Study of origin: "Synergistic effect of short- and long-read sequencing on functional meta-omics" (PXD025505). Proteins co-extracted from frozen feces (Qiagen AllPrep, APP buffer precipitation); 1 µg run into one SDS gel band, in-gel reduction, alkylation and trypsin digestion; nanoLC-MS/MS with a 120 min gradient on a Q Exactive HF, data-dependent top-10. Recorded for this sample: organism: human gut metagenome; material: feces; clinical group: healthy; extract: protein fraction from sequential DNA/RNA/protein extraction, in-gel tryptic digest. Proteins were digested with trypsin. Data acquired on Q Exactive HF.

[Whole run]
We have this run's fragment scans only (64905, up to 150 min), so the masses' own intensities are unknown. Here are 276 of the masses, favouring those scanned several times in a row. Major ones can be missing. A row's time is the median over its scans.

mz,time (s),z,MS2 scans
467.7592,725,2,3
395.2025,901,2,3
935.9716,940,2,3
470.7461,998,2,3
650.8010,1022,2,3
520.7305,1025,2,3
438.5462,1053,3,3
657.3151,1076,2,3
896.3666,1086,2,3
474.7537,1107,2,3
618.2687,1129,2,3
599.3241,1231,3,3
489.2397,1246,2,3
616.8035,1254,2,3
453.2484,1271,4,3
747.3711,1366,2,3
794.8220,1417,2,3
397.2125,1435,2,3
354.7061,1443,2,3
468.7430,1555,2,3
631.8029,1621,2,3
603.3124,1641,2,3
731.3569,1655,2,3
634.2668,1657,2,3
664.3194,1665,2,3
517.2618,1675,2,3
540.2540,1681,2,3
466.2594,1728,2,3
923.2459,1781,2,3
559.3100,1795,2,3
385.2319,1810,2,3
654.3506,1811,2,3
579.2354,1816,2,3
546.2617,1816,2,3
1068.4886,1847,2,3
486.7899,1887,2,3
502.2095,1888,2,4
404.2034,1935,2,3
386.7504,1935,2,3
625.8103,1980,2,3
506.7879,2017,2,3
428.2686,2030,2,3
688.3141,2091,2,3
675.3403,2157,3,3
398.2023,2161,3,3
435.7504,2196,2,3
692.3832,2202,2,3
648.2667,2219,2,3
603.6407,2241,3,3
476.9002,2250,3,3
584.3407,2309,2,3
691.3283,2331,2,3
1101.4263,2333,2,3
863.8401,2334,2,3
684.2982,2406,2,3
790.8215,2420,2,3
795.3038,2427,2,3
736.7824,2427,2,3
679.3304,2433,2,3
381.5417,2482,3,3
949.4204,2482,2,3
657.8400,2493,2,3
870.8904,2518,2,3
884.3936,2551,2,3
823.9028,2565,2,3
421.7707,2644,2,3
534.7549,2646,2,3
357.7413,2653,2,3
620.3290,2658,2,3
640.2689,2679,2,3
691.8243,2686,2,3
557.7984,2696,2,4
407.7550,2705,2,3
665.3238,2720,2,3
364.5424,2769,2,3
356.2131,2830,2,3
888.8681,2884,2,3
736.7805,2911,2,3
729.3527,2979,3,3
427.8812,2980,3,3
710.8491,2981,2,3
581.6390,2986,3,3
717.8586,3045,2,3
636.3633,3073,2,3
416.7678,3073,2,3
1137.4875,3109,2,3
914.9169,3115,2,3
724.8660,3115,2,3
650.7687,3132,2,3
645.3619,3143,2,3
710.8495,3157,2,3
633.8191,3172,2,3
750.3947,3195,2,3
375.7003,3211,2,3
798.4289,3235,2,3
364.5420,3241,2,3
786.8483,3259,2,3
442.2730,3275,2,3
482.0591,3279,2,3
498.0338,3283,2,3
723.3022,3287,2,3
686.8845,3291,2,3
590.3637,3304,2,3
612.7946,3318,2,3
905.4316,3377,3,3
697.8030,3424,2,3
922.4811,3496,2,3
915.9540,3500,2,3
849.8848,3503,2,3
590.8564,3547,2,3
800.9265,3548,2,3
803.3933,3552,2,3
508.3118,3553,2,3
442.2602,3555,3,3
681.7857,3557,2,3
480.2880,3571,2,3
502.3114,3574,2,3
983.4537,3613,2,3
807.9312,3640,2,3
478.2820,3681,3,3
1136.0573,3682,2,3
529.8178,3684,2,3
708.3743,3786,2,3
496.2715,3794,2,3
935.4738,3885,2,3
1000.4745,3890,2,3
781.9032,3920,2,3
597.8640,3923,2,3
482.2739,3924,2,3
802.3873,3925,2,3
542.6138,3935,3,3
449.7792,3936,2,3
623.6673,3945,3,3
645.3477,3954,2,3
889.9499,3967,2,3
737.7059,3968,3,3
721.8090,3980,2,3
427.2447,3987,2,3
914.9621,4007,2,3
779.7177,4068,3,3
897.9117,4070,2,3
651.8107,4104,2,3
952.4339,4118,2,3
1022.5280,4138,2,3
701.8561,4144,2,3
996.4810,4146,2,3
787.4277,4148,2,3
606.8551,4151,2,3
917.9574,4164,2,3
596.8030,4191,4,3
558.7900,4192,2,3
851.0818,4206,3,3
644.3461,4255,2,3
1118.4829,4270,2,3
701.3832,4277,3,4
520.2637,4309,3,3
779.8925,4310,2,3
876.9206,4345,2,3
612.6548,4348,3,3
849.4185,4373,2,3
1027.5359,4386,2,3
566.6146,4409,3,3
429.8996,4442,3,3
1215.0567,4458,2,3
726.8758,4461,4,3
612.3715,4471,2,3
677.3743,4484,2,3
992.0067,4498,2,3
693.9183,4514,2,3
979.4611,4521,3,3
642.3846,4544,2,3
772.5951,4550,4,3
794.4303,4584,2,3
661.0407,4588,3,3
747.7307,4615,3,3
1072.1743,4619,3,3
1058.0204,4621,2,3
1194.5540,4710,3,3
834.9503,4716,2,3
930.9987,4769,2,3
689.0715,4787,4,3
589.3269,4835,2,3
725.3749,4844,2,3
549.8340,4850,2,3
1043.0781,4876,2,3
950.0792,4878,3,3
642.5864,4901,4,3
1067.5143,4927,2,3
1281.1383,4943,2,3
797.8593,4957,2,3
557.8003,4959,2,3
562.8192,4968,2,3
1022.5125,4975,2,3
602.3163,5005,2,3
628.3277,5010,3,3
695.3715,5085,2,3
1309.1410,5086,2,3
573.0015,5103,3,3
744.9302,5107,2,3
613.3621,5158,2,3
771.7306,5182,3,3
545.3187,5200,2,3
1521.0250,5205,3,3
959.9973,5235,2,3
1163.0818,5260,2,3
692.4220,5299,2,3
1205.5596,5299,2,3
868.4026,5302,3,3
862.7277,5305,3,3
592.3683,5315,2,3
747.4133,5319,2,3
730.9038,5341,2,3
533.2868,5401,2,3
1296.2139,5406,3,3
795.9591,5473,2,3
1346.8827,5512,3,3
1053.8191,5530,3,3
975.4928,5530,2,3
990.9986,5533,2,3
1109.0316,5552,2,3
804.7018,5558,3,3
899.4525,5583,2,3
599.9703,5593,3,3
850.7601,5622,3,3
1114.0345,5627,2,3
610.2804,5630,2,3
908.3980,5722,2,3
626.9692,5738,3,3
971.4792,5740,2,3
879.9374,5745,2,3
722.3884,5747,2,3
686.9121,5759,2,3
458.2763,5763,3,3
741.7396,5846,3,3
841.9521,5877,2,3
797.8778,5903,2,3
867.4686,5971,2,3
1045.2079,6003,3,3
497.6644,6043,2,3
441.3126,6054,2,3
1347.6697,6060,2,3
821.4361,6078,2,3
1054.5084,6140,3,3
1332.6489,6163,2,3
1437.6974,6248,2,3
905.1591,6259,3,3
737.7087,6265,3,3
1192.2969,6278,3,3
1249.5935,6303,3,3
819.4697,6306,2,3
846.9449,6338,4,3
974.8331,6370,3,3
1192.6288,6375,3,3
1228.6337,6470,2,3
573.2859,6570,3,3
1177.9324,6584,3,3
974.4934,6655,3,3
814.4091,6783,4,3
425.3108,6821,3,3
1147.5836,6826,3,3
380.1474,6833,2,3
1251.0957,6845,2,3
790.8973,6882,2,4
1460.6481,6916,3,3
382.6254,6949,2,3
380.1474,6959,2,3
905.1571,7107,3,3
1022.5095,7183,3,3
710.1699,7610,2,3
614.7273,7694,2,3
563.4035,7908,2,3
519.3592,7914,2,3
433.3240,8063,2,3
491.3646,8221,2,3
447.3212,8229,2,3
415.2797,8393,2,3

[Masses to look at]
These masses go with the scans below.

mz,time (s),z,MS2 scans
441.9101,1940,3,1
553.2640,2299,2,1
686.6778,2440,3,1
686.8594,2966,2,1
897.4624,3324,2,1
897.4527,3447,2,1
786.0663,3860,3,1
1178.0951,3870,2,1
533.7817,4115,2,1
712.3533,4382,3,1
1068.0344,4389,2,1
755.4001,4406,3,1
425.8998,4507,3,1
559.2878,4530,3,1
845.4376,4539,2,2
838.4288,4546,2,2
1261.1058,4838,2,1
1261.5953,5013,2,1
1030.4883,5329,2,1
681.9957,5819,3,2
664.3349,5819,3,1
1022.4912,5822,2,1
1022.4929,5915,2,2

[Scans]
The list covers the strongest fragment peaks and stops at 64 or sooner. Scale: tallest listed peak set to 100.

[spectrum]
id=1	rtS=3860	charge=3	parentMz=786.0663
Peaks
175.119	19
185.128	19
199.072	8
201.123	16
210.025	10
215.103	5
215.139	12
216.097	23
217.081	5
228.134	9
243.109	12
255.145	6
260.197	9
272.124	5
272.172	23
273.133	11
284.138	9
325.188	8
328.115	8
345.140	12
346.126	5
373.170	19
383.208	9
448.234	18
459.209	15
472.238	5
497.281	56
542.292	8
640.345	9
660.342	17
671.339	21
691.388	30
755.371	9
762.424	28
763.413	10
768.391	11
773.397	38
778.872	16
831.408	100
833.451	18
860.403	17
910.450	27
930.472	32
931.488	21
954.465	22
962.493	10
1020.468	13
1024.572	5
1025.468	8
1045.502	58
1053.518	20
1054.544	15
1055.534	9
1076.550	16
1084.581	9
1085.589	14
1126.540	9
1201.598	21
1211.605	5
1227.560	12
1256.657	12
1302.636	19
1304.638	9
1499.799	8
Candidate sequences:
1) ALNDKEPWVTGVDVGNYPQPR isolated at M+1, 99%
Peak annotations: 175.119 -> y1, 272.172 -> y2, 497.281 -> y4, 660.342 -> y5, 831.408 -> y7, 930.472 -> y8, 1045.502 -> y9, 1201.598 -> y11, 1302.636 -> y12, 185.128 -> b2, 542.292 -> b5, 671.339 -> b6, 768.391 -> b7, 954.465 -> b8, 1053.518 -> b9, 1211.605 -> b11, 255.145 -> y2-NH3, 383.208 -> y3-NH3, 962.493 -> y17-H2O++, 201.123 -> internal VT, 215.103 -> internal VD, 228.134 -> internal LN, 272.124 -> internal GVD, 284.138 -> internal PW, 373.170 -> internal DKE, 640.345 -> internal PWVTGV

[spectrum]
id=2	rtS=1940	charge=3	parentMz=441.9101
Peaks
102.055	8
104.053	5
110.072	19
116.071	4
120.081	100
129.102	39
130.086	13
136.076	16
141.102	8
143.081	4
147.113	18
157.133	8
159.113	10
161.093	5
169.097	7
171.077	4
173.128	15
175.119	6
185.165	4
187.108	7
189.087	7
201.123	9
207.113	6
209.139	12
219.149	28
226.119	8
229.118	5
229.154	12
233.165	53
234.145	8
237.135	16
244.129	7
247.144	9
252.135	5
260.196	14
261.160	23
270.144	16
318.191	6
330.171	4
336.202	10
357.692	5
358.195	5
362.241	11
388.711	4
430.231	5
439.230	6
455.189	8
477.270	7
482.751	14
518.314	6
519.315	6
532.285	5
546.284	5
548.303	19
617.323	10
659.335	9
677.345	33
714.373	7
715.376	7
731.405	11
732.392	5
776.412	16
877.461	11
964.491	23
Candidate sequences:
1) LFVSTVEADKSK, 99%
Peak annotations: 147.113 -> y1, 234.145 -> y2, 362.241 -> y3, 477.270 -> y4, 677.345 -> y6, 388.711 -> y7++, 877.461 -> y8, 439.230 -> y8++, 964.491 -> y9, 482.751 -> y9++, 532.285 -> y10++, 261.160 -> b2, 548.303 -> b5, 776.412 -> b7, 129.102 -> y1-H2O, 130.086 -> y1-NH3, 659.335 -> y6-H2O, 330.171 -> y6-H2O++, 430.231 -> y8-H2O++, 233.165 -> a2, 159.113 -> internal VS-CO, 161.093 -> internal ST-CO, 169.097 -> internal VS-H2O, 171.077 -> internal ST-H2O, 173.128 -> internal TV-CO, 187.108 -> internal VS, 189.087 -> internal ST, 201.123 -> internal TV, 219.149 -> internal FV-CO, 229.118 -> internal VE, 244.129 -> internal DK, 247.144 -> internal FV, 102.055 -> imm(E), 120.081 -> imm(F)

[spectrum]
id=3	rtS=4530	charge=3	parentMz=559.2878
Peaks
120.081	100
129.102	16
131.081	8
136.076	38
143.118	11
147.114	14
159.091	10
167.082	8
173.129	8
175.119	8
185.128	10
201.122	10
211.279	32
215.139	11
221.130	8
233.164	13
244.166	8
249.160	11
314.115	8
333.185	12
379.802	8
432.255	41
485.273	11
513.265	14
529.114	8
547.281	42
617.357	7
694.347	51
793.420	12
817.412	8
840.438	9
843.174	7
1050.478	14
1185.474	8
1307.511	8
Candidate sequences:
1) IAAEQLPC[+57.0215]VFDVSAR, 99%
Peak annotations: 175.119 -> y1, 333.185 -> y3, 432.255 -> y4, 547.281 -> y5, 694.347 -> y6, 793.420 -> y7, 185.128 -> b2, 513.265 -> b5, 485.273 -> a5, 120.081 -> imm(F)

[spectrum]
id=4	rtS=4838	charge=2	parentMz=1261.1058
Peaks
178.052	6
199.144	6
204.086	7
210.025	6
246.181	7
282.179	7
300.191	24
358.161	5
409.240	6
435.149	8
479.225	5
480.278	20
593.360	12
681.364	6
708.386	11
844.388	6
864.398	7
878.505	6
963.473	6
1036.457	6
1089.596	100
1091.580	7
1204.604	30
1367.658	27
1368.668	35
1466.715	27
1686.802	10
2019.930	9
Candidate sequences:
1) VVTMSDSNGYVYDPNGIDLAYVK isolated at M+1, 85%
2) VVTMSDSN[+0.9840]GYVYDPNGIDLAYVK, 10%
The 1 Da shift has two readings: isotope or deamidation.
Peak annotations (first sequence): 246.181 -> y2, 409.240 -> y3, 480.278 -> y4, 593.360 -> y5, 708.386 -> y6, 878.505 -> y8, 1089.596 -> y10, 1204.604 -> y11, 1367.658 -> y12, 1466.715 -> y13, 1686.802 -> y15, 199.144 -> b2, 300.191 -> b3, 282.179 -> b3-H2O, 1036.457 -> b10-H2O, 435.149 -> internal TMSD, 1368.668 -> y12 iso1

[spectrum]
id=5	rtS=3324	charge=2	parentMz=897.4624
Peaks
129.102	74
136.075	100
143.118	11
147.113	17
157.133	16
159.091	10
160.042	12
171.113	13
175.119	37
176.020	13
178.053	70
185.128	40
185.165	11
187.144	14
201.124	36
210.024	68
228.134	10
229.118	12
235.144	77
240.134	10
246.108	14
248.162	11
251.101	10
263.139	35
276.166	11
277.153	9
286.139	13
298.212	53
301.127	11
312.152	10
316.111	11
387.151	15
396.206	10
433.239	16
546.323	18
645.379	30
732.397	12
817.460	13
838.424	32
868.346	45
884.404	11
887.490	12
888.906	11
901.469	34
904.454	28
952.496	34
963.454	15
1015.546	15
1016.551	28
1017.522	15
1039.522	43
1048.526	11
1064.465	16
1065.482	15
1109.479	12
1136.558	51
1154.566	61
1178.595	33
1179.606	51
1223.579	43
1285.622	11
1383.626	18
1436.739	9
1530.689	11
Candidate sequences:
1) ALILC[+57.0215]SPSNPTGSVYSK, 99%
Peak annotations: 147.113 -> y1, 838.424 -> y8, 1039.522 -> y10, 1136.558 -> y11, 1223.579 -> y12, 1383.626 -> y13, 185.128 -> b2, 298.212 -> b3, 1154.566 -> b11, 129.102 -> y1-H2O, 157.133 -> a2, 246.108 -> internal TGS, 136.075 -> imm(Y)

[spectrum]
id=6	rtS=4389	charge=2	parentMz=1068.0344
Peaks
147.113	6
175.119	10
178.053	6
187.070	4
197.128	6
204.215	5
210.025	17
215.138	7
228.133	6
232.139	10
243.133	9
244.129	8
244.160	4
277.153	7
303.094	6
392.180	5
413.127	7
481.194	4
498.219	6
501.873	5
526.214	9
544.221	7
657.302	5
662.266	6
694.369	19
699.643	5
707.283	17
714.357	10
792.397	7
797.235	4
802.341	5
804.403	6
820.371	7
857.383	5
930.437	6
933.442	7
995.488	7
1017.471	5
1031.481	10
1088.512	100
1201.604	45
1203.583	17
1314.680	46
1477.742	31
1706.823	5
Candidate sequences:
1) IEGEDLYLIGTSEHTMIGR isolated at M+1, 99%
Peak annotations: 175.119 -> y1, 232.139 -> y2, 930.437 -> y8, 1031.481 -> y9, 1088.512 -> y10, 1201.604 -> y11, 1314.680 -> y12, 1477.742 -> y13, 243.133 -> b2, 544.221 -> b5, 657.302 -> b6, 820.371 -> b7, 933.442 -> b8, 526.214 -> b5-H2O, 215.138 -> a2, 187.070 -> internal EG, 277.153 -> internal LY, 392.180 -> internal DLY

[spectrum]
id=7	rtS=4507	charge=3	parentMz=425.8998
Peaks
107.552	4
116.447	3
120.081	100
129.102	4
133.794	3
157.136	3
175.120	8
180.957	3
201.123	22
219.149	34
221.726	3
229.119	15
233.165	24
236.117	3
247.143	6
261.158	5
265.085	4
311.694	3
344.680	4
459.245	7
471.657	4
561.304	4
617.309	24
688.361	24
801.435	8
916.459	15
Candidate sequences:
1) FVIDLASAFHR, 99%
Peak annotations: 175.120 -> y1, 459.245 -> y3, 617.309 -> y5, 688.361 -> y6, 344.680 -> y6++, 801.435 -> y7, 916.459 -> y8, 247.143 -> b2, 219.149 -> a2, 201.123 -> internal ID-CO, 229.119 -> internal ID, 120.081 -> imm(F)

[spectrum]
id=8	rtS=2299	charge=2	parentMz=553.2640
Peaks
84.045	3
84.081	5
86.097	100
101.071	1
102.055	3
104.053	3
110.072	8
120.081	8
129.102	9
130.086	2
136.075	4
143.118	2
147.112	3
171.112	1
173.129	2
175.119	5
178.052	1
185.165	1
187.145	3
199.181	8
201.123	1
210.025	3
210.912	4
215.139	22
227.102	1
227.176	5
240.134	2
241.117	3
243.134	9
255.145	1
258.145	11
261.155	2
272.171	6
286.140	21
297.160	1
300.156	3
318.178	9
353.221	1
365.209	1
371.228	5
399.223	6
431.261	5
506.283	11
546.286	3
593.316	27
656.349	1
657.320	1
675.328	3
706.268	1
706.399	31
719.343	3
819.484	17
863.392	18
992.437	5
Candidate sequences:
1) IEGMEDIGGGK, 99%
Peak annotations: 147.112 -> y1, 261.155 -> y3, 318.178 -> y4, 431.261 -> y5, 546.286 -> y6, 675.328 -> y7, 863.392 -> y9, 992.437 -> y10, 243.134 -> b2, 300.156 -> b3, 129.102 -> y1-H2O, 130.086 -> y1-NH3, 657.320 -> y7-H2O, 215.139 -> a2, 143.118 -> internal IG-CO, 171.112 -> internal IG, 286.140 -> internal DIG, 84.045 -> imm(E-H2O), 84.081 -> imm(K-NH3), 86.097 -> imm(L/I), 102.055 -> imm(E), 104.053 -> imm(M)

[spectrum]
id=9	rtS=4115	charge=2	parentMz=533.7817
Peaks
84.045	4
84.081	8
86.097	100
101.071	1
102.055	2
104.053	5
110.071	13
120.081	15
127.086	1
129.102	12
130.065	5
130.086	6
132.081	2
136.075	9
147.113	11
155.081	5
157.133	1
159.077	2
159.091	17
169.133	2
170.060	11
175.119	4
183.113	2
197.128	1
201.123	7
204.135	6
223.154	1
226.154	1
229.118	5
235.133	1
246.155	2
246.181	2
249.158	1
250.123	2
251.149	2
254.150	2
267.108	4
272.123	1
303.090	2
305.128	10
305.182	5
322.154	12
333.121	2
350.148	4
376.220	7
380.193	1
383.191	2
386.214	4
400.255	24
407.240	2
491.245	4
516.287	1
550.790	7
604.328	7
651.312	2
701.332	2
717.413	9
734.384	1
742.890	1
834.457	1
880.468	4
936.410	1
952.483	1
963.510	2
Candidate sequences:
1) WYLLDATGK, 99%
Peak annotations: 147.113 -> y1, 204.135 -> y2, 305.182 -> y3, 376.220 -> y4, 491.245 -> y5, 604.328 -> y6, 717.413 -> y7, 880.468 -> y8, 350.148 -> b2, 129.102 -> y1-H2O, 130.086 -> y1-NH3, 322.154 -> a2, 159.077 -> internal TG, 201.123 -> internal LD-CO, 229.118 -> internal LD, 84.081 -> imm(K-NH3), 86.097 -> imm(L/I), 136.075 -> imm(Y), 159.091 -> imm(W)

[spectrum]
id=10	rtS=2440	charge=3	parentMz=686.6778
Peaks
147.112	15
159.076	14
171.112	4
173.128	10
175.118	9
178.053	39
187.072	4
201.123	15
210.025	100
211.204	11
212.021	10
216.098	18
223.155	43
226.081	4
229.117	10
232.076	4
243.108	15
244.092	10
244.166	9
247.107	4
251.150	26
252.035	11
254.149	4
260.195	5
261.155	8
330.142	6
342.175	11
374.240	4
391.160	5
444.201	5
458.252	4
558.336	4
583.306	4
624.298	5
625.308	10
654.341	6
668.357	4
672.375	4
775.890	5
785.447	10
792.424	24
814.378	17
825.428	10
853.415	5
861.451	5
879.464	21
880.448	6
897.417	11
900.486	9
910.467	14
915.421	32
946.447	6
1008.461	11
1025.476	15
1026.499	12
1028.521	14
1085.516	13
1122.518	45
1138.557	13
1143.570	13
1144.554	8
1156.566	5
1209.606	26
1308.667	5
Candidate sequences:
1) SGYTVNQVAIQNDTYKEK, 99%
Peak annotations: 147.112 -> y1, 668.357 -> y5, 897.417 -> y7, 1025.476 -> y8, 1138.557 -> y9, 1209.606 -> y10, 1308.667 -> y11, 775.890 -> y13++, 825.428 -> y14++, 1008.461 -> y8-NH3, 391.160 -> b4-H2O, 1143.570 -> b11-H2O, 1144.554 -> b11-NH3

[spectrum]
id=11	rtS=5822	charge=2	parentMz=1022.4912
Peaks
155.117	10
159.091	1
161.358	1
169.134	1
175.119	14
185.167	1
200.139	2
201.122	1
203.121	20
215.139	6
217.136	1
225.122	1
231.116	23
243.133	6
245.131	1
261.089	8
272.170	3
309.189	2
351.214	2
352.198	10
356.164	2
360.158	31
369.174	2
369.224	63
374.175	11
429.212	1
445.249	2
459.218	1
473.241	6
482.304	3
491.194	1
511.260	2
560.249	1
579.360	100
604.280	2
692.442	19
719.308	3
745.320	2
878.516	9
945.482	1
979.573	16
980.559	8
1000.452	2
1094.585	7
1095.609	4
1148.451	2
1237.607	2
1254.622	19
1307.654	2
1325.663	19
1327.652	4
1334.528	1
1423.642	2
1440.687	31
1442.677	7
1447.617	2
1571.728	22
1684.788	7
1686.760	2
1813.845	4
Candidate sequences:
1) VMELMDAC[+57.0215]DTWIPLPPR, 99%
Peak annotations: 175.119 -> y1, 272.170 -> y2, 369.224 -> y3, 482.304 -> y4, 579.360 -> y5, 692.442 -> y6, 878.516 -> y7, 979.573 -> y8, 1094.585 -> y9, 1254.622 -> y10, 1325.663 -> y11, 1440.687 -> y12, 1571.728 -> y13, 1813.845 -> y15, 231.116 -> b2, 360.158 -> b3, 473.241 -> b4, 604.280 -> b5, 719.308 -> b6, 351.214 -> y3-H2O, 352.198 -> y3-NH3, 1237.607 -> y10-NH3, 1307.654 -> y11-H2O, 1423.642 -> y12-NH3, 1148.451 -> b10-H2O, 1334.528 -> b11-H2O, 1447.617 -> b12-H2O, 203.121 -> a2, 445.249 -> a4, 215.139 -> internal EL-CO, 217.136 -> internal LM-CO, 225.122 -> internal EL-H2O, 243.133 -> internal EL, 245.131 -> internal LM, 261.089 -> internal ME, 356.164 -> internal MEL-H2O, 374.175 -> internal MEL, 159.091 -> imm(W)

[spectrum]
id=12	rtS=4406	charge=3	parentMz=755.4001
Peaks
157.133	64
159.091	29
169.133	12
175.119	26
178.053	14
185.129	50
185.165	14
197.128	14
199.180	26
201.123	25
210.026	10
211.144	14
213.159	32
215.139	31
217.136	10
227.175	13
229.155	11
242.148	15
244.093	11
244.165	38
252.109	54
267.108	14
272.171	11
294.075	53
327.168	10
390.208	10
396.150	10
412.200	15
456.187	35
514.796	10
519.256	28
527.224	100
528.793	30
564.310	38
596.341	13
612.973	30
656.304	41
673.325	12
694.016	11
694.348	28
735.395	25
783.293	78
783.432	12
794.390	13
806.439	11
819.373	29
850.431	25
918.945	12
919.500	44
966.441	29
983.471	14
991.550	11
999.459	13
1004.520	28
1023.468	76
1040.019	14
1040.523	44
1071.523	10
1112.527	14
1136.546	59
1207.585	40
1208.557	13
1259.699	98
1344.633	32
Candidate sequences:
1) AIIEHEILHALGFYHEQSR isolated at M+1, 90%
Peak annotations: 175.119 -> y1, 390.208 -> y3, 519.256 -> y4, 656.304 -> y5, 819.373 -> y6, 966.441 -> y7, 1023.468 -> y8, 1136.546 -> y9, 1207.585 -> y10, 1344.633 -> y11, 850.431 -> y14++, 983.471 -> y16++, 1040.019 -> y17++, 185.129 -> b2, 564.310 -> b5, 806.439 -> b7, 528.793 -> b9++, 157.133 -> a2, 242.148 -> internal ALG, 396.150 -> internal EHE, 1040.523 -> y17++ iso1

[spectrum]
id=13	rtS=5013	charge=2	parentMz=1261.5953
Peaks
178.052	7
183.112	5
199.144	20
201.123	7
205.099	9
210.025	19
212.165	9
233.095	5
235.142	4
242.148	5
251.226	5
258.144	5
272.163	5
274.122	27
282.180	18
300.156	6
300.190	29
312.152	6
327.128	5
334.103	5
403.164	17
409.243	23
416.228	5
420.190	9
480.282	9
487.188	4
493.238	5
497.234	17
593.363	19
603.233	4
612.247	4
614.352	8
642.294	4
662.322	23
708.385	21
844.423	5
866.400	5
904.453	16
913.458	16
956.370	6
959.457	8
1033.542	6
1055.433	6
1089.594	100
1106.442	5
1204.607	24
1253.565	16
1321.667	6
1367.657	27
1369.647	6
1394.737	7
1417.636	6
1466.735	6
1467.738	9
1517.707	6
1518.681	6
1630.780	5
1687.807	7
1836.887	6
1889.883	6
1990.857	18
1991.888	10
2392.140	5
Candidate sequences:
1) VVTMSDSN[+0.9840]GYVYDPNGIDLAYVK isolated at M+1, 90%
Peak annotations: 409.243 -> y3, 480.282 -> y4, 593.363 -> y5, 708.385 -> y6, 1089.594 -> y10, 1204.607 -> y11, 1367.657 -> y12, 1466.735 -> y13, 199.144 -> b2, 300.190 -> b3, 1055.433 -> b10, 282.180 -> b3-H2O, 183.112 -> internal VT-H2O, 201.123 -> internal VT, 205.099 -> internal TM-CO, 233.095 -> internal TM, 300.156 -> internal DLA, 327.128 -> internal DPN, 334.103 -> internal MSD, 497.234 -> internal PNGID, 1467.738 -> y13 iso1

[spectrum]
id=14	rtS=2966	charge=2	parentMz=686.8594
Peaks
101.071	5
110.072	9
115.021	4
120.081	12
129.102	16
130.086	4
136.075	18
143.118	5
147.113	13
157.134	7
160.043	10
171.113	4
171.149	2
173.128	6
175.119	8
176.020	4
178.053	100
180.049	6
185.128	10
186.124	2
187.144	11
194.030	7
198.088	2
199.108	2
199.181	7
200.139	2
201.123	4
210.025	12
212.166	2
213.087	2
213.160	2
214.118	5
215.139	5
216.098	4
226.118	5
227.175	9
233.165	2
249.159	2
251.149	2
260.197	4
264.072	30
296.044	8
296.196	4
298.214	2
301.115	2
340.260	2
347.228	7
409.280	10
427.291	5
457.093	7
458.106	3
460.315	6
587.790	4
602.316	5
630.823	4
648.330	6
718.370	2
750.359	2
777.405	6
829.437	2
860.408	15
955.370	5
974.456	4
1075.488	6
Candidate sequences:
1) ALLTNPDGSLTDR, 85%
Peak annotations: 175.119 -> y1, 648.330 -> y6, 860.408 -> y8, 974.456 -> y9, 1075.488 -> y10, 185.128 -> b2, 298.214 -> b3, 157.134 -> a2

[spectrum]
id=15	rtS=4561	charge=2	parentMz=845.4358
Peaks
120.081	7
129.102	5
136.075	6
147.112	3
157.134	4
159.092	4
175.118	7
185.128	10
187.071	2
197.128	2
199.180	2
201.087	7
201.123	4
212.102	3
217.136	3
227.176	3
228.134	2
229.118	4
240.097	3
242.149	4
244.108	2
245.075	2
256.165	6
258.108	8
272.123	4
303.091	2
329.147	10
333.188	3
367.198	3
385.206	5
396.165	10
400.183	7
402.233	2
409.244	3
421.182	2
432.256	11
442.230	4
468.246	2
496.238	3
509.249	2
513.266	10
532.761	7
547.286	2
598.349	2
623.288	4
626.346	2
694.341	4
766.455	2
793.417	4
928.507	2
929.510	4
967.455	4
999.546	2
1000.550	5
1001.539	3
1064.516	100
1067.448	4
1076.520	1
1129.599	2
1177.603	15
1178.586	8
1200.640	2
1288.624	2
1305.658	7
Relative to scan 3, the neutral mass is about 14.02 Da heavier. Recurring here: that scan's b2, b5, y1, y3, y4, y5, y6 and y7.
Candidate sequences:
1) IAAEQLPC[+71.0371]VFDVSAR, 90%
Peak annotations: 175.118 -> y1, 333.188 -> y3, 432.256 -> y4, 547.286 -> y5, 694.341 -> y6, 793.417 -> y7, 967.455 -> y8, 1064.516 -> y9, 532.761 -> y9++, 1177.603 -> y10, 1305.658 -> y11, 185.128 -> b2, 256.165 -> b3, 385.206 -> b4, 513.266 -> b5, 626.346 -> b6, 1288.624 -> y11-NH3, 367.198 -> b4-H2O, 496.238 -> b5-NH3, 157.134 -> a2, 201.087 -> internal AE, 240.097 -> internal EQ-H2O, 242.149 -> internal QL, 258.108 -> internal EQ, 272.123 -> internal AAE, 329.147 -> internal AEQ, 400.183 -> internal AAEQ, 442.230 -> internal AEQL, 468.246 -> internal EQLP, 120.081 -> imm(F)

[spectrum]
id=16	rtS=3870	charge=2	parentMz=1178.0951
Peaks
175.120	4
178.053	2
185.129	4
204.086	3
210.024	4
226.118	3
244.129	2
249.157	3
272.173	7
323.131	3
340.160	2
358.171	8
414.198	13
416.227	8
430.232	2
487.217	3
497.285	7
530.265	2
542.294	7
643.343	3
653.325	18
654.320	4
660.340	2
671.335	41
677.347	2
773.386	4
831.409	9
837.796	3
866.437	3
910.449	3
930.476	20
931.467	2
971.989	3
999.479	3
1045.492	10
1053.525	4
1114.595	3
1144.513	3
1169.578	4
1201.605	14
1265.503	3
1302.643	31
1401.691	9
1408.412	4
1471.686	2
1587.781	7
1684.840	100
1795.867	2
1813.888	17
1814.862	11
Candidate sequences:
1) ALNDKEPWVTGVDVGNYPQPR, 99%
Peak annotations: 175.120 -> y1, 272.173 -> y2, 497.285 -> y4, 660.340 -> y5, 831.409 -> y7, 930.476 -> y8, 1045.492 -> y9, 1201.605 -> y11, 1302.643 -> y12, 1401.691 -> y13, 1587.781 -> y14, 1684.840 -> y15, 1813.888 -> y16, 185.129 -> b2, 414.198 -> b4, 542.294 -> b5, 671.335 -> b6, 1053.525 -> b9, 1795.867 -> y16-H2O, 653.325 -> b6-H2O, 654.320 -> b6-NH3, 643.343 -> a6, 1169.578 -> p-NH3++, 226.118 -> internal PQ, 244.129 -> internal DK, 358.171 -> internal NDK, 487.217 -> internal NDKE

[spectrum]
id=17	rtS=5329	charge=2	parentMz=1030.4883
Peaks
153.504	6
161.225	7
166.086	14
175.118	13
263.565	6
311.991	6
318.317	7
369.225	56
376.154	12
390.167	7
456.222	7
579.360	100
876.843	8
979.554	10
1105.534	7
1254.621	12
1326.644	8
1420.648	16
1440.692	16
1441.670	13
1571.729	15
Compared with scan 11, this peptide measures about 15.99 Da heavier. Shared peaks include scan 11's y1, y3, y5, y8, y10, y12 and y13. Shifted by that mass: that scan's b3 to 376.154.
Candidate sequences:
1) VM[+15.9949]ELMDAC[+57.0215]DTWIPLPPR, 99%
Peak annotations: 175.118 -> y1, 369.225 -> y3, 579.360 -> y5, 979.554 -> y8, 1254.621 -> y10, 1440.692 -> y12, 1571.729 -> y13, 376.154 -> b3, 390.167 -> internal M[+15.9949]EL

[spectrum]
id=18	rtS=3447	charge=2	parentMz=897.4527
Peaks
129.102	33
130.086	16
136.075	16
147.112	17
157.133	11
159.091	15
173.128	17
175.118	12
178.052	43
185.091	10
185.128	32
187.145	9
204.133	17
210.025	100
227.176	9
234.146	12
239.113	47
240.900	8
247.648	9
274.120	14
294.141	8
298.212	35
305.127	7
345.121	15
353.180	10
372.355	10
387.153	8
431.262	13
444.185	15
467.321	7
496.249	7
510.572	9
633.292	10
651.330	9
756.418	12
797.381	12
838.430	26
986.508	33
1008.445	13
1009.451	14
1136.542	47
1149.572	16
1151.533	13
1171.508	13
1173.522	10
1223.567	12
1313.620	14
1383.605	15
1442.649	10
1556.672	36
The same precursor as scan 5, but 2 min later. The peaks in common include that scan's b2, b3, y1, y8, y11, y12 and y13.
Candidate sequences:
1) ALILC[+57.0215]SPSNPTGSVYSK, 90%
Peak annotations: 147.112 -> y1, 234.146 -> y2, 838.430 -> y8, 1136.542 -> y11, 1223.567 -> y12, 1383.605 -> y13, 185.128 -> b2, 298.212 -> b3, 129.102 -> y1-H2O, 130.086 -> y1-NH3, 157.133 -> a2, 345.121 -> internal C[+57.0215]SP, 136.075 -> imm(Y)

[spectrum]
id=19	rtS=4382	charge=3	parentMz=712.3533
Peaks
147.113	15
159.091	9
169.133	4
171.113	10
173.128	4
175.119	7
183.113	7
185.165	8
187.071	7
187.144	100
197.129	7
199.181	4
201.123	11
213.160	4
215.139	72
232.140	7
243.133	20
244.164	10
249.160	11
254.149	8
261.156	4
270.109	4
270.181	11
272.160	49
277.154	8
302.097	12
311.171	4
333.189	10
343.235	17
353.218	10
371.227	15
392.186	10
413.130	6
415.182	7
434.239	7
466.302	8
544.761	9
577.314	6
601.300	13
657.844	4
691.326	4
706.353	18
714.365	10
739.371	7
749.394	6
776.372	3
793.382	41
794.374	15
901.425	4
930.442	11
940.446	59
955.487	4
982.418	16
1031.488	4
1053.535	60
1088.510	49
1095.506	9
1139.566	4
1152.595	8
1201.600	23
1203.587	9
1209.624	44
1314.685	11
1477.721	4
Candidate sequences:
1) IEGEDLYLIGTSEHTMIGR isolated at M+1, 99%
Peak annotations: 175.119 -> y1, 232.140 -> y2, 577.314 -> y5, 714.365 -> y6, 930.442 -> y8, 1031.488 -> y9, 1088.510 -> y10, 544.761 -> y10++, 1201.600 -> y11, 601.300 -> y11++, 1314.685 -> y12, 657.844 -> y12++, 1477.721 -> y13, 739.371 -> y13++, 243.133 -> b2, 215.139 -> a2, 272.160 -> a3, 706.353 -> p-NH3+++, 302.097 -> internal GED, 415.182 -> internal GEDL

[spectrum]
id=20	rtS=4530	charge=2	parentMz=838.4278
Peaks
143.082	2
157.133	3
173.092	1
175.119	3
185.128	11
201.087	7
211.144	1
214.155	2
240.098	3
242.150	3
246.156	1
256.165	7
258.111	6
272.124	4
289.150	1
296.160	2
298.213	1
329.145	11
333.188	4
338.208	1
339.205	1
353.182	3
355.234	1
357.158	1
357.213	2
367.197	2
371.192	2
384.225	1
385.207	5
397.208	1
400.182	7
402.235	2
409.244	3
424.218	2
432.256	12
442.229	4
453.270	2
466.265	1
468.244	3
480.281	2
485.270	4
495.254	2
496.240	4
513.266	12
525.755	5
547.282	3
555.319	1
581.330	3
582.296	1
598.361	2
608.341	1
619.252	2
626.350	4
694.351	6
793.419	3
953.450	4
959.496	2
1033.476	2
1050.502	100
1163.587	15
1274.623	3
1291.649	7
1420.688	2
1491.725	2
Same neutral mass as scan 3, at another charge and at about the same time. The peaks in common include scan 3's b2, b5, y1, y3, y4, y5, y6 and y7.
Candidate sequences:
1) IAAEQLPC[+57.0215]VFDVSAR, 99%
Peak annotations: 175.119 -> y1, 246.156 -> y2, 333.188 -> y3, 432.256 -> y4, 547.282 -> y5, 694.351 -> y6, 793.419 -> y7, 953.450 -> y8, 1050.502 -> y9, 525.755 -> y9++, 1163.587 -> y10, 582.296 -> y10++, 1291.649 -> y11, 1420.688 -> y12, 1491.725 -> y13, 185.128 -> b2, 256.165 -> b3, 385.207 -> b4, 513.266 -> b5, 626.350 -> b6, 1033.476 -> y9-NH3, 1274.623 -> y11-NH3, 367.197 -> b4-H2O, 495.254 -> b5-H2O, 496.240 -> b5-NH3, 608.341 -> b6-H2O, 157.133 -> a2, 357.213 -> a4, 485.270 -> a5, 143.082 -> internal AA, 173.092 -> internal AE-CO, 201.087 -> internal AE, 211.144 -> internal LP, 214.155 -> internal QL-CO, 242.150 -> internal QL, 272.124 -> internal AAE, 329.145 -> internal AEQ, 339.205 -> internal QLP, 353.182 -> internal EQL-H2O, 357.158 -> internal PC[+57.0215]V, 371.192 -> internal EQL, 400.182 -> internal AAEQ, 442.229 -> internal AEQL, 468.244 -> internal EQLP, 619.252 -> internal PC[+57.0215]VFD

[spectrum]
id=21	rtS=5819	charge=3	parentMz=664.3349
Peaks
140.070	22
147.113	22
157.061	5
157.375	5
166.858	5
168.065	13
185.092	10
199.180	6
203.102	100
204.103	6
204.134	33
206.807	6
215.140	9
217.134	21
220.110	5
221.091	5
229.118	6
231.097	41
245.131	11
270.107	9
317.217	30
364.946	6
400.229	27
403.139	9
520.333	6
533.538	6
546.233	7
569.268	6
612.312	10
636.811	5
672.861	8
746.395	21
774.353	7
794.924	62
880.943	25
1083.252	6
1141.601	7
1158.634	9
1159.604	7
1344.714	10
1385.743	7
Candidate sequences:
1) TEGDPFWDTIRDQILGK, 99%
Peak annotations: 147.113 -> y1, 204.134 -> y2, 317.217 -> y3, 1158.634 -> y10, 1344.714 -> y11, 672.861 -> y11++, 746.395 -> y12++, 794.924 -> y13++, 880.943 -> y15++, 231.097 -> b2, 403.139 -> b4, 1141.601 -> y10-NH3, 270.107 -> b3-H2O, 203.102 -> a2, 546.233 -> internal DPFW

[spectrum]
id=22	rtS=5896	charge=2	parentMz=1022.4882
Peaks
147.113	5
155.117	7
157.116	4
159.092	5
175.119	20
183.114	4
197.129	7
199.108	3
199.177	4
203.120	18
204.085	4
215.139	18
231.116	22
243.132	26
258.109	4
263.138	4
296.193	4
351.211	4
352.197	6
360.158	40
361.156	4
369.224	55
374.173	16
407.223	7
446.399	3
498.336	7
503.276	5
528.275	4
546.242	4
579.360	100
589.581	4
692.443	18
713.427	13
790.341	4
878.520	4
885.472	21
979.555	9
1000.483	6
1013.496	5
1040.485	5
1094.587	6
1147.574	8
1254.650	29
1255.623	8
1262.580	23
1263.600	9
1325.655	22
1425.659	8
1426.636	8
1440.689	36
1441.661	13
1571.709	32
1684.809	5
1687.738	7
The same precursor as scan 11. Shared peaks include scan 11's y1, y3, y5, y6, y7, y9, y11 and y12.
Candidate sequences:
1) VMELMDAC[+57.0215]DTWIPLPPR, 99%
Peak annotations: 175.119 -> y1, 369.224 -> y3, 579.360 -> y5, 692.443 -> y6, 878.520 -> y7, 1094.587 -> y9, 1325.655 -> y11, 1440.689 -> y12, 1684.809 -> y14, 231.116 -> b2, 360.158 -> b3, 790.341 -> b7, 351.211 -> y3-H2O, 352.197 -> y3-NH3, 203.120 -> a2, 215.139 -> internal EL-CO, 243.132 -> internal EL, 374.173 -> internal MEL, 159.092 -> imm(W)

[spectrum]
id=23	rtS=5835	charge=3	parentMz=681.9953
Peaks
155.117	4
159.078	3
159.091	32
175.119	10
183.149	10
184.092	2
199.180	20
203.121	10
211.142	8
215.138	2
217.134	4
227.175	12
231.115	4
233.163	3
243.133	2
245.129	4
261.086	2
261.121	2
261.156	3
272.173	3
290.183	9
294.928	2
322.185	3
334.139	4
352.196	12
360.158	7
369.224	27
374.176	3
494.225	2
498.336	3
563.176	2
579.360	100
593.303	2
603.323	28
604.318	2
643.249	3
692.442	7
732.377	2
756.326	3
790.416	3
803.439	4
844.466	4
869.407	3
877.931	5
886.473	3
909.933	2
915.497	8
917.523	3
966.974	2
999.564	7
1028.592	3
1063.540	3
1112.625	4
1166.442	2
The same neutral mass as scan 22, in a different charge state. Shared peaks include that scan's b2, b3, y1, y3, y5 and y6.
Candidate sequences:
1) VMELMDAC[+57.0215]DTWIPLPPR, 99%
Peak annotations: 175.119 -> y1, 272.173 -> y2, 369.224 -> y3, 579.360 -> y5, 290.183 -> y5++, 692.442 -> y6, 231.115 -> b2, 360.158 -> b3, 1166.442 -> b10, 352.196 -> y3-NH3, 203.121 -> a2, 183.149 -> internal IP-CO, 211.142 -> internal IP, 215.138 -> internal EL-CO, 243.133 -> internal EL, 245.129 -> internal LM, 374.176 -> internal MEL, 159.091 -> imm(W)

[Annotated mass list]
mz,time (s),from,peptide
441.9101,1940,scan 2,LFVSTVEADKSK
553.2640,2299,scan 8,IEGMEDIGGGK
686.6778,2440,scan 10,SGYTVNQVAIQNDTYKEK
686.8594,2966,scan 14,ALLTNPDGSLTDR
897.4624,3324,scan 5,ALILC[+57.0215]SPSNPTGSVYSK
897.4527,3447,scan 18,ALILC[+57.0215]SPSNPTGSVYSK
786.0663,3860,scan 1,ALNDKEPWVTGVDVGNYPQPR isolated at M+1
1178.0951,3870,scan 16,ALNDKEPWVTGVDVGNYPQPR
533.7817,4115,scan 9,WYLLDATGK
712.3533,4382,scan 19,IEGEDLYLIGTSEHTMIGR isolated at M+1
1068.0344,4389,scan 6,IEGEDLYLIGTSEHTMIGR isolated at M+1
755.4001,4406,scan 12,AIIEHEILHALGFYHEQSR isolated at M+1
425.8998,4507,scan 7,FVIDLASAFHR
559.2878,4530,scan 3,IAAEQLPC[+57.0215]VFDVSAR
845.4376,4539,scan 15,IAAEQLPC[+71.0371]VFDVSAR
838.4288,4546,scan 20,IAAEQLPC[+57.0215]VFDVSAR
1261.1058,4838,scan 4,VVTMSDSNGYVYDPNGIDLAYVK isolated at M+1
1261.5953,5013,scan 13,VVTMSDSN[+0.9840]GYVYDPNGIDLAYVK isolated at M+1
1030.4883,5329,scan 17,VM[+15.9949]ELMDAC[+57.0215]DTWIPLPPR
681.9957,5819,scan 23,VMELMDAC[+57.0215]DTWIPLPPR
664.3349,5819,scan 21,TEGDPFWDTIRDQILGK
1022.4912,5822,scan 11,VMELMDAC[+57.0215]DTWIPLPPR
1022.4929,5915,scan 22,VMELMDAC[+57.0215]DTWIPLPPR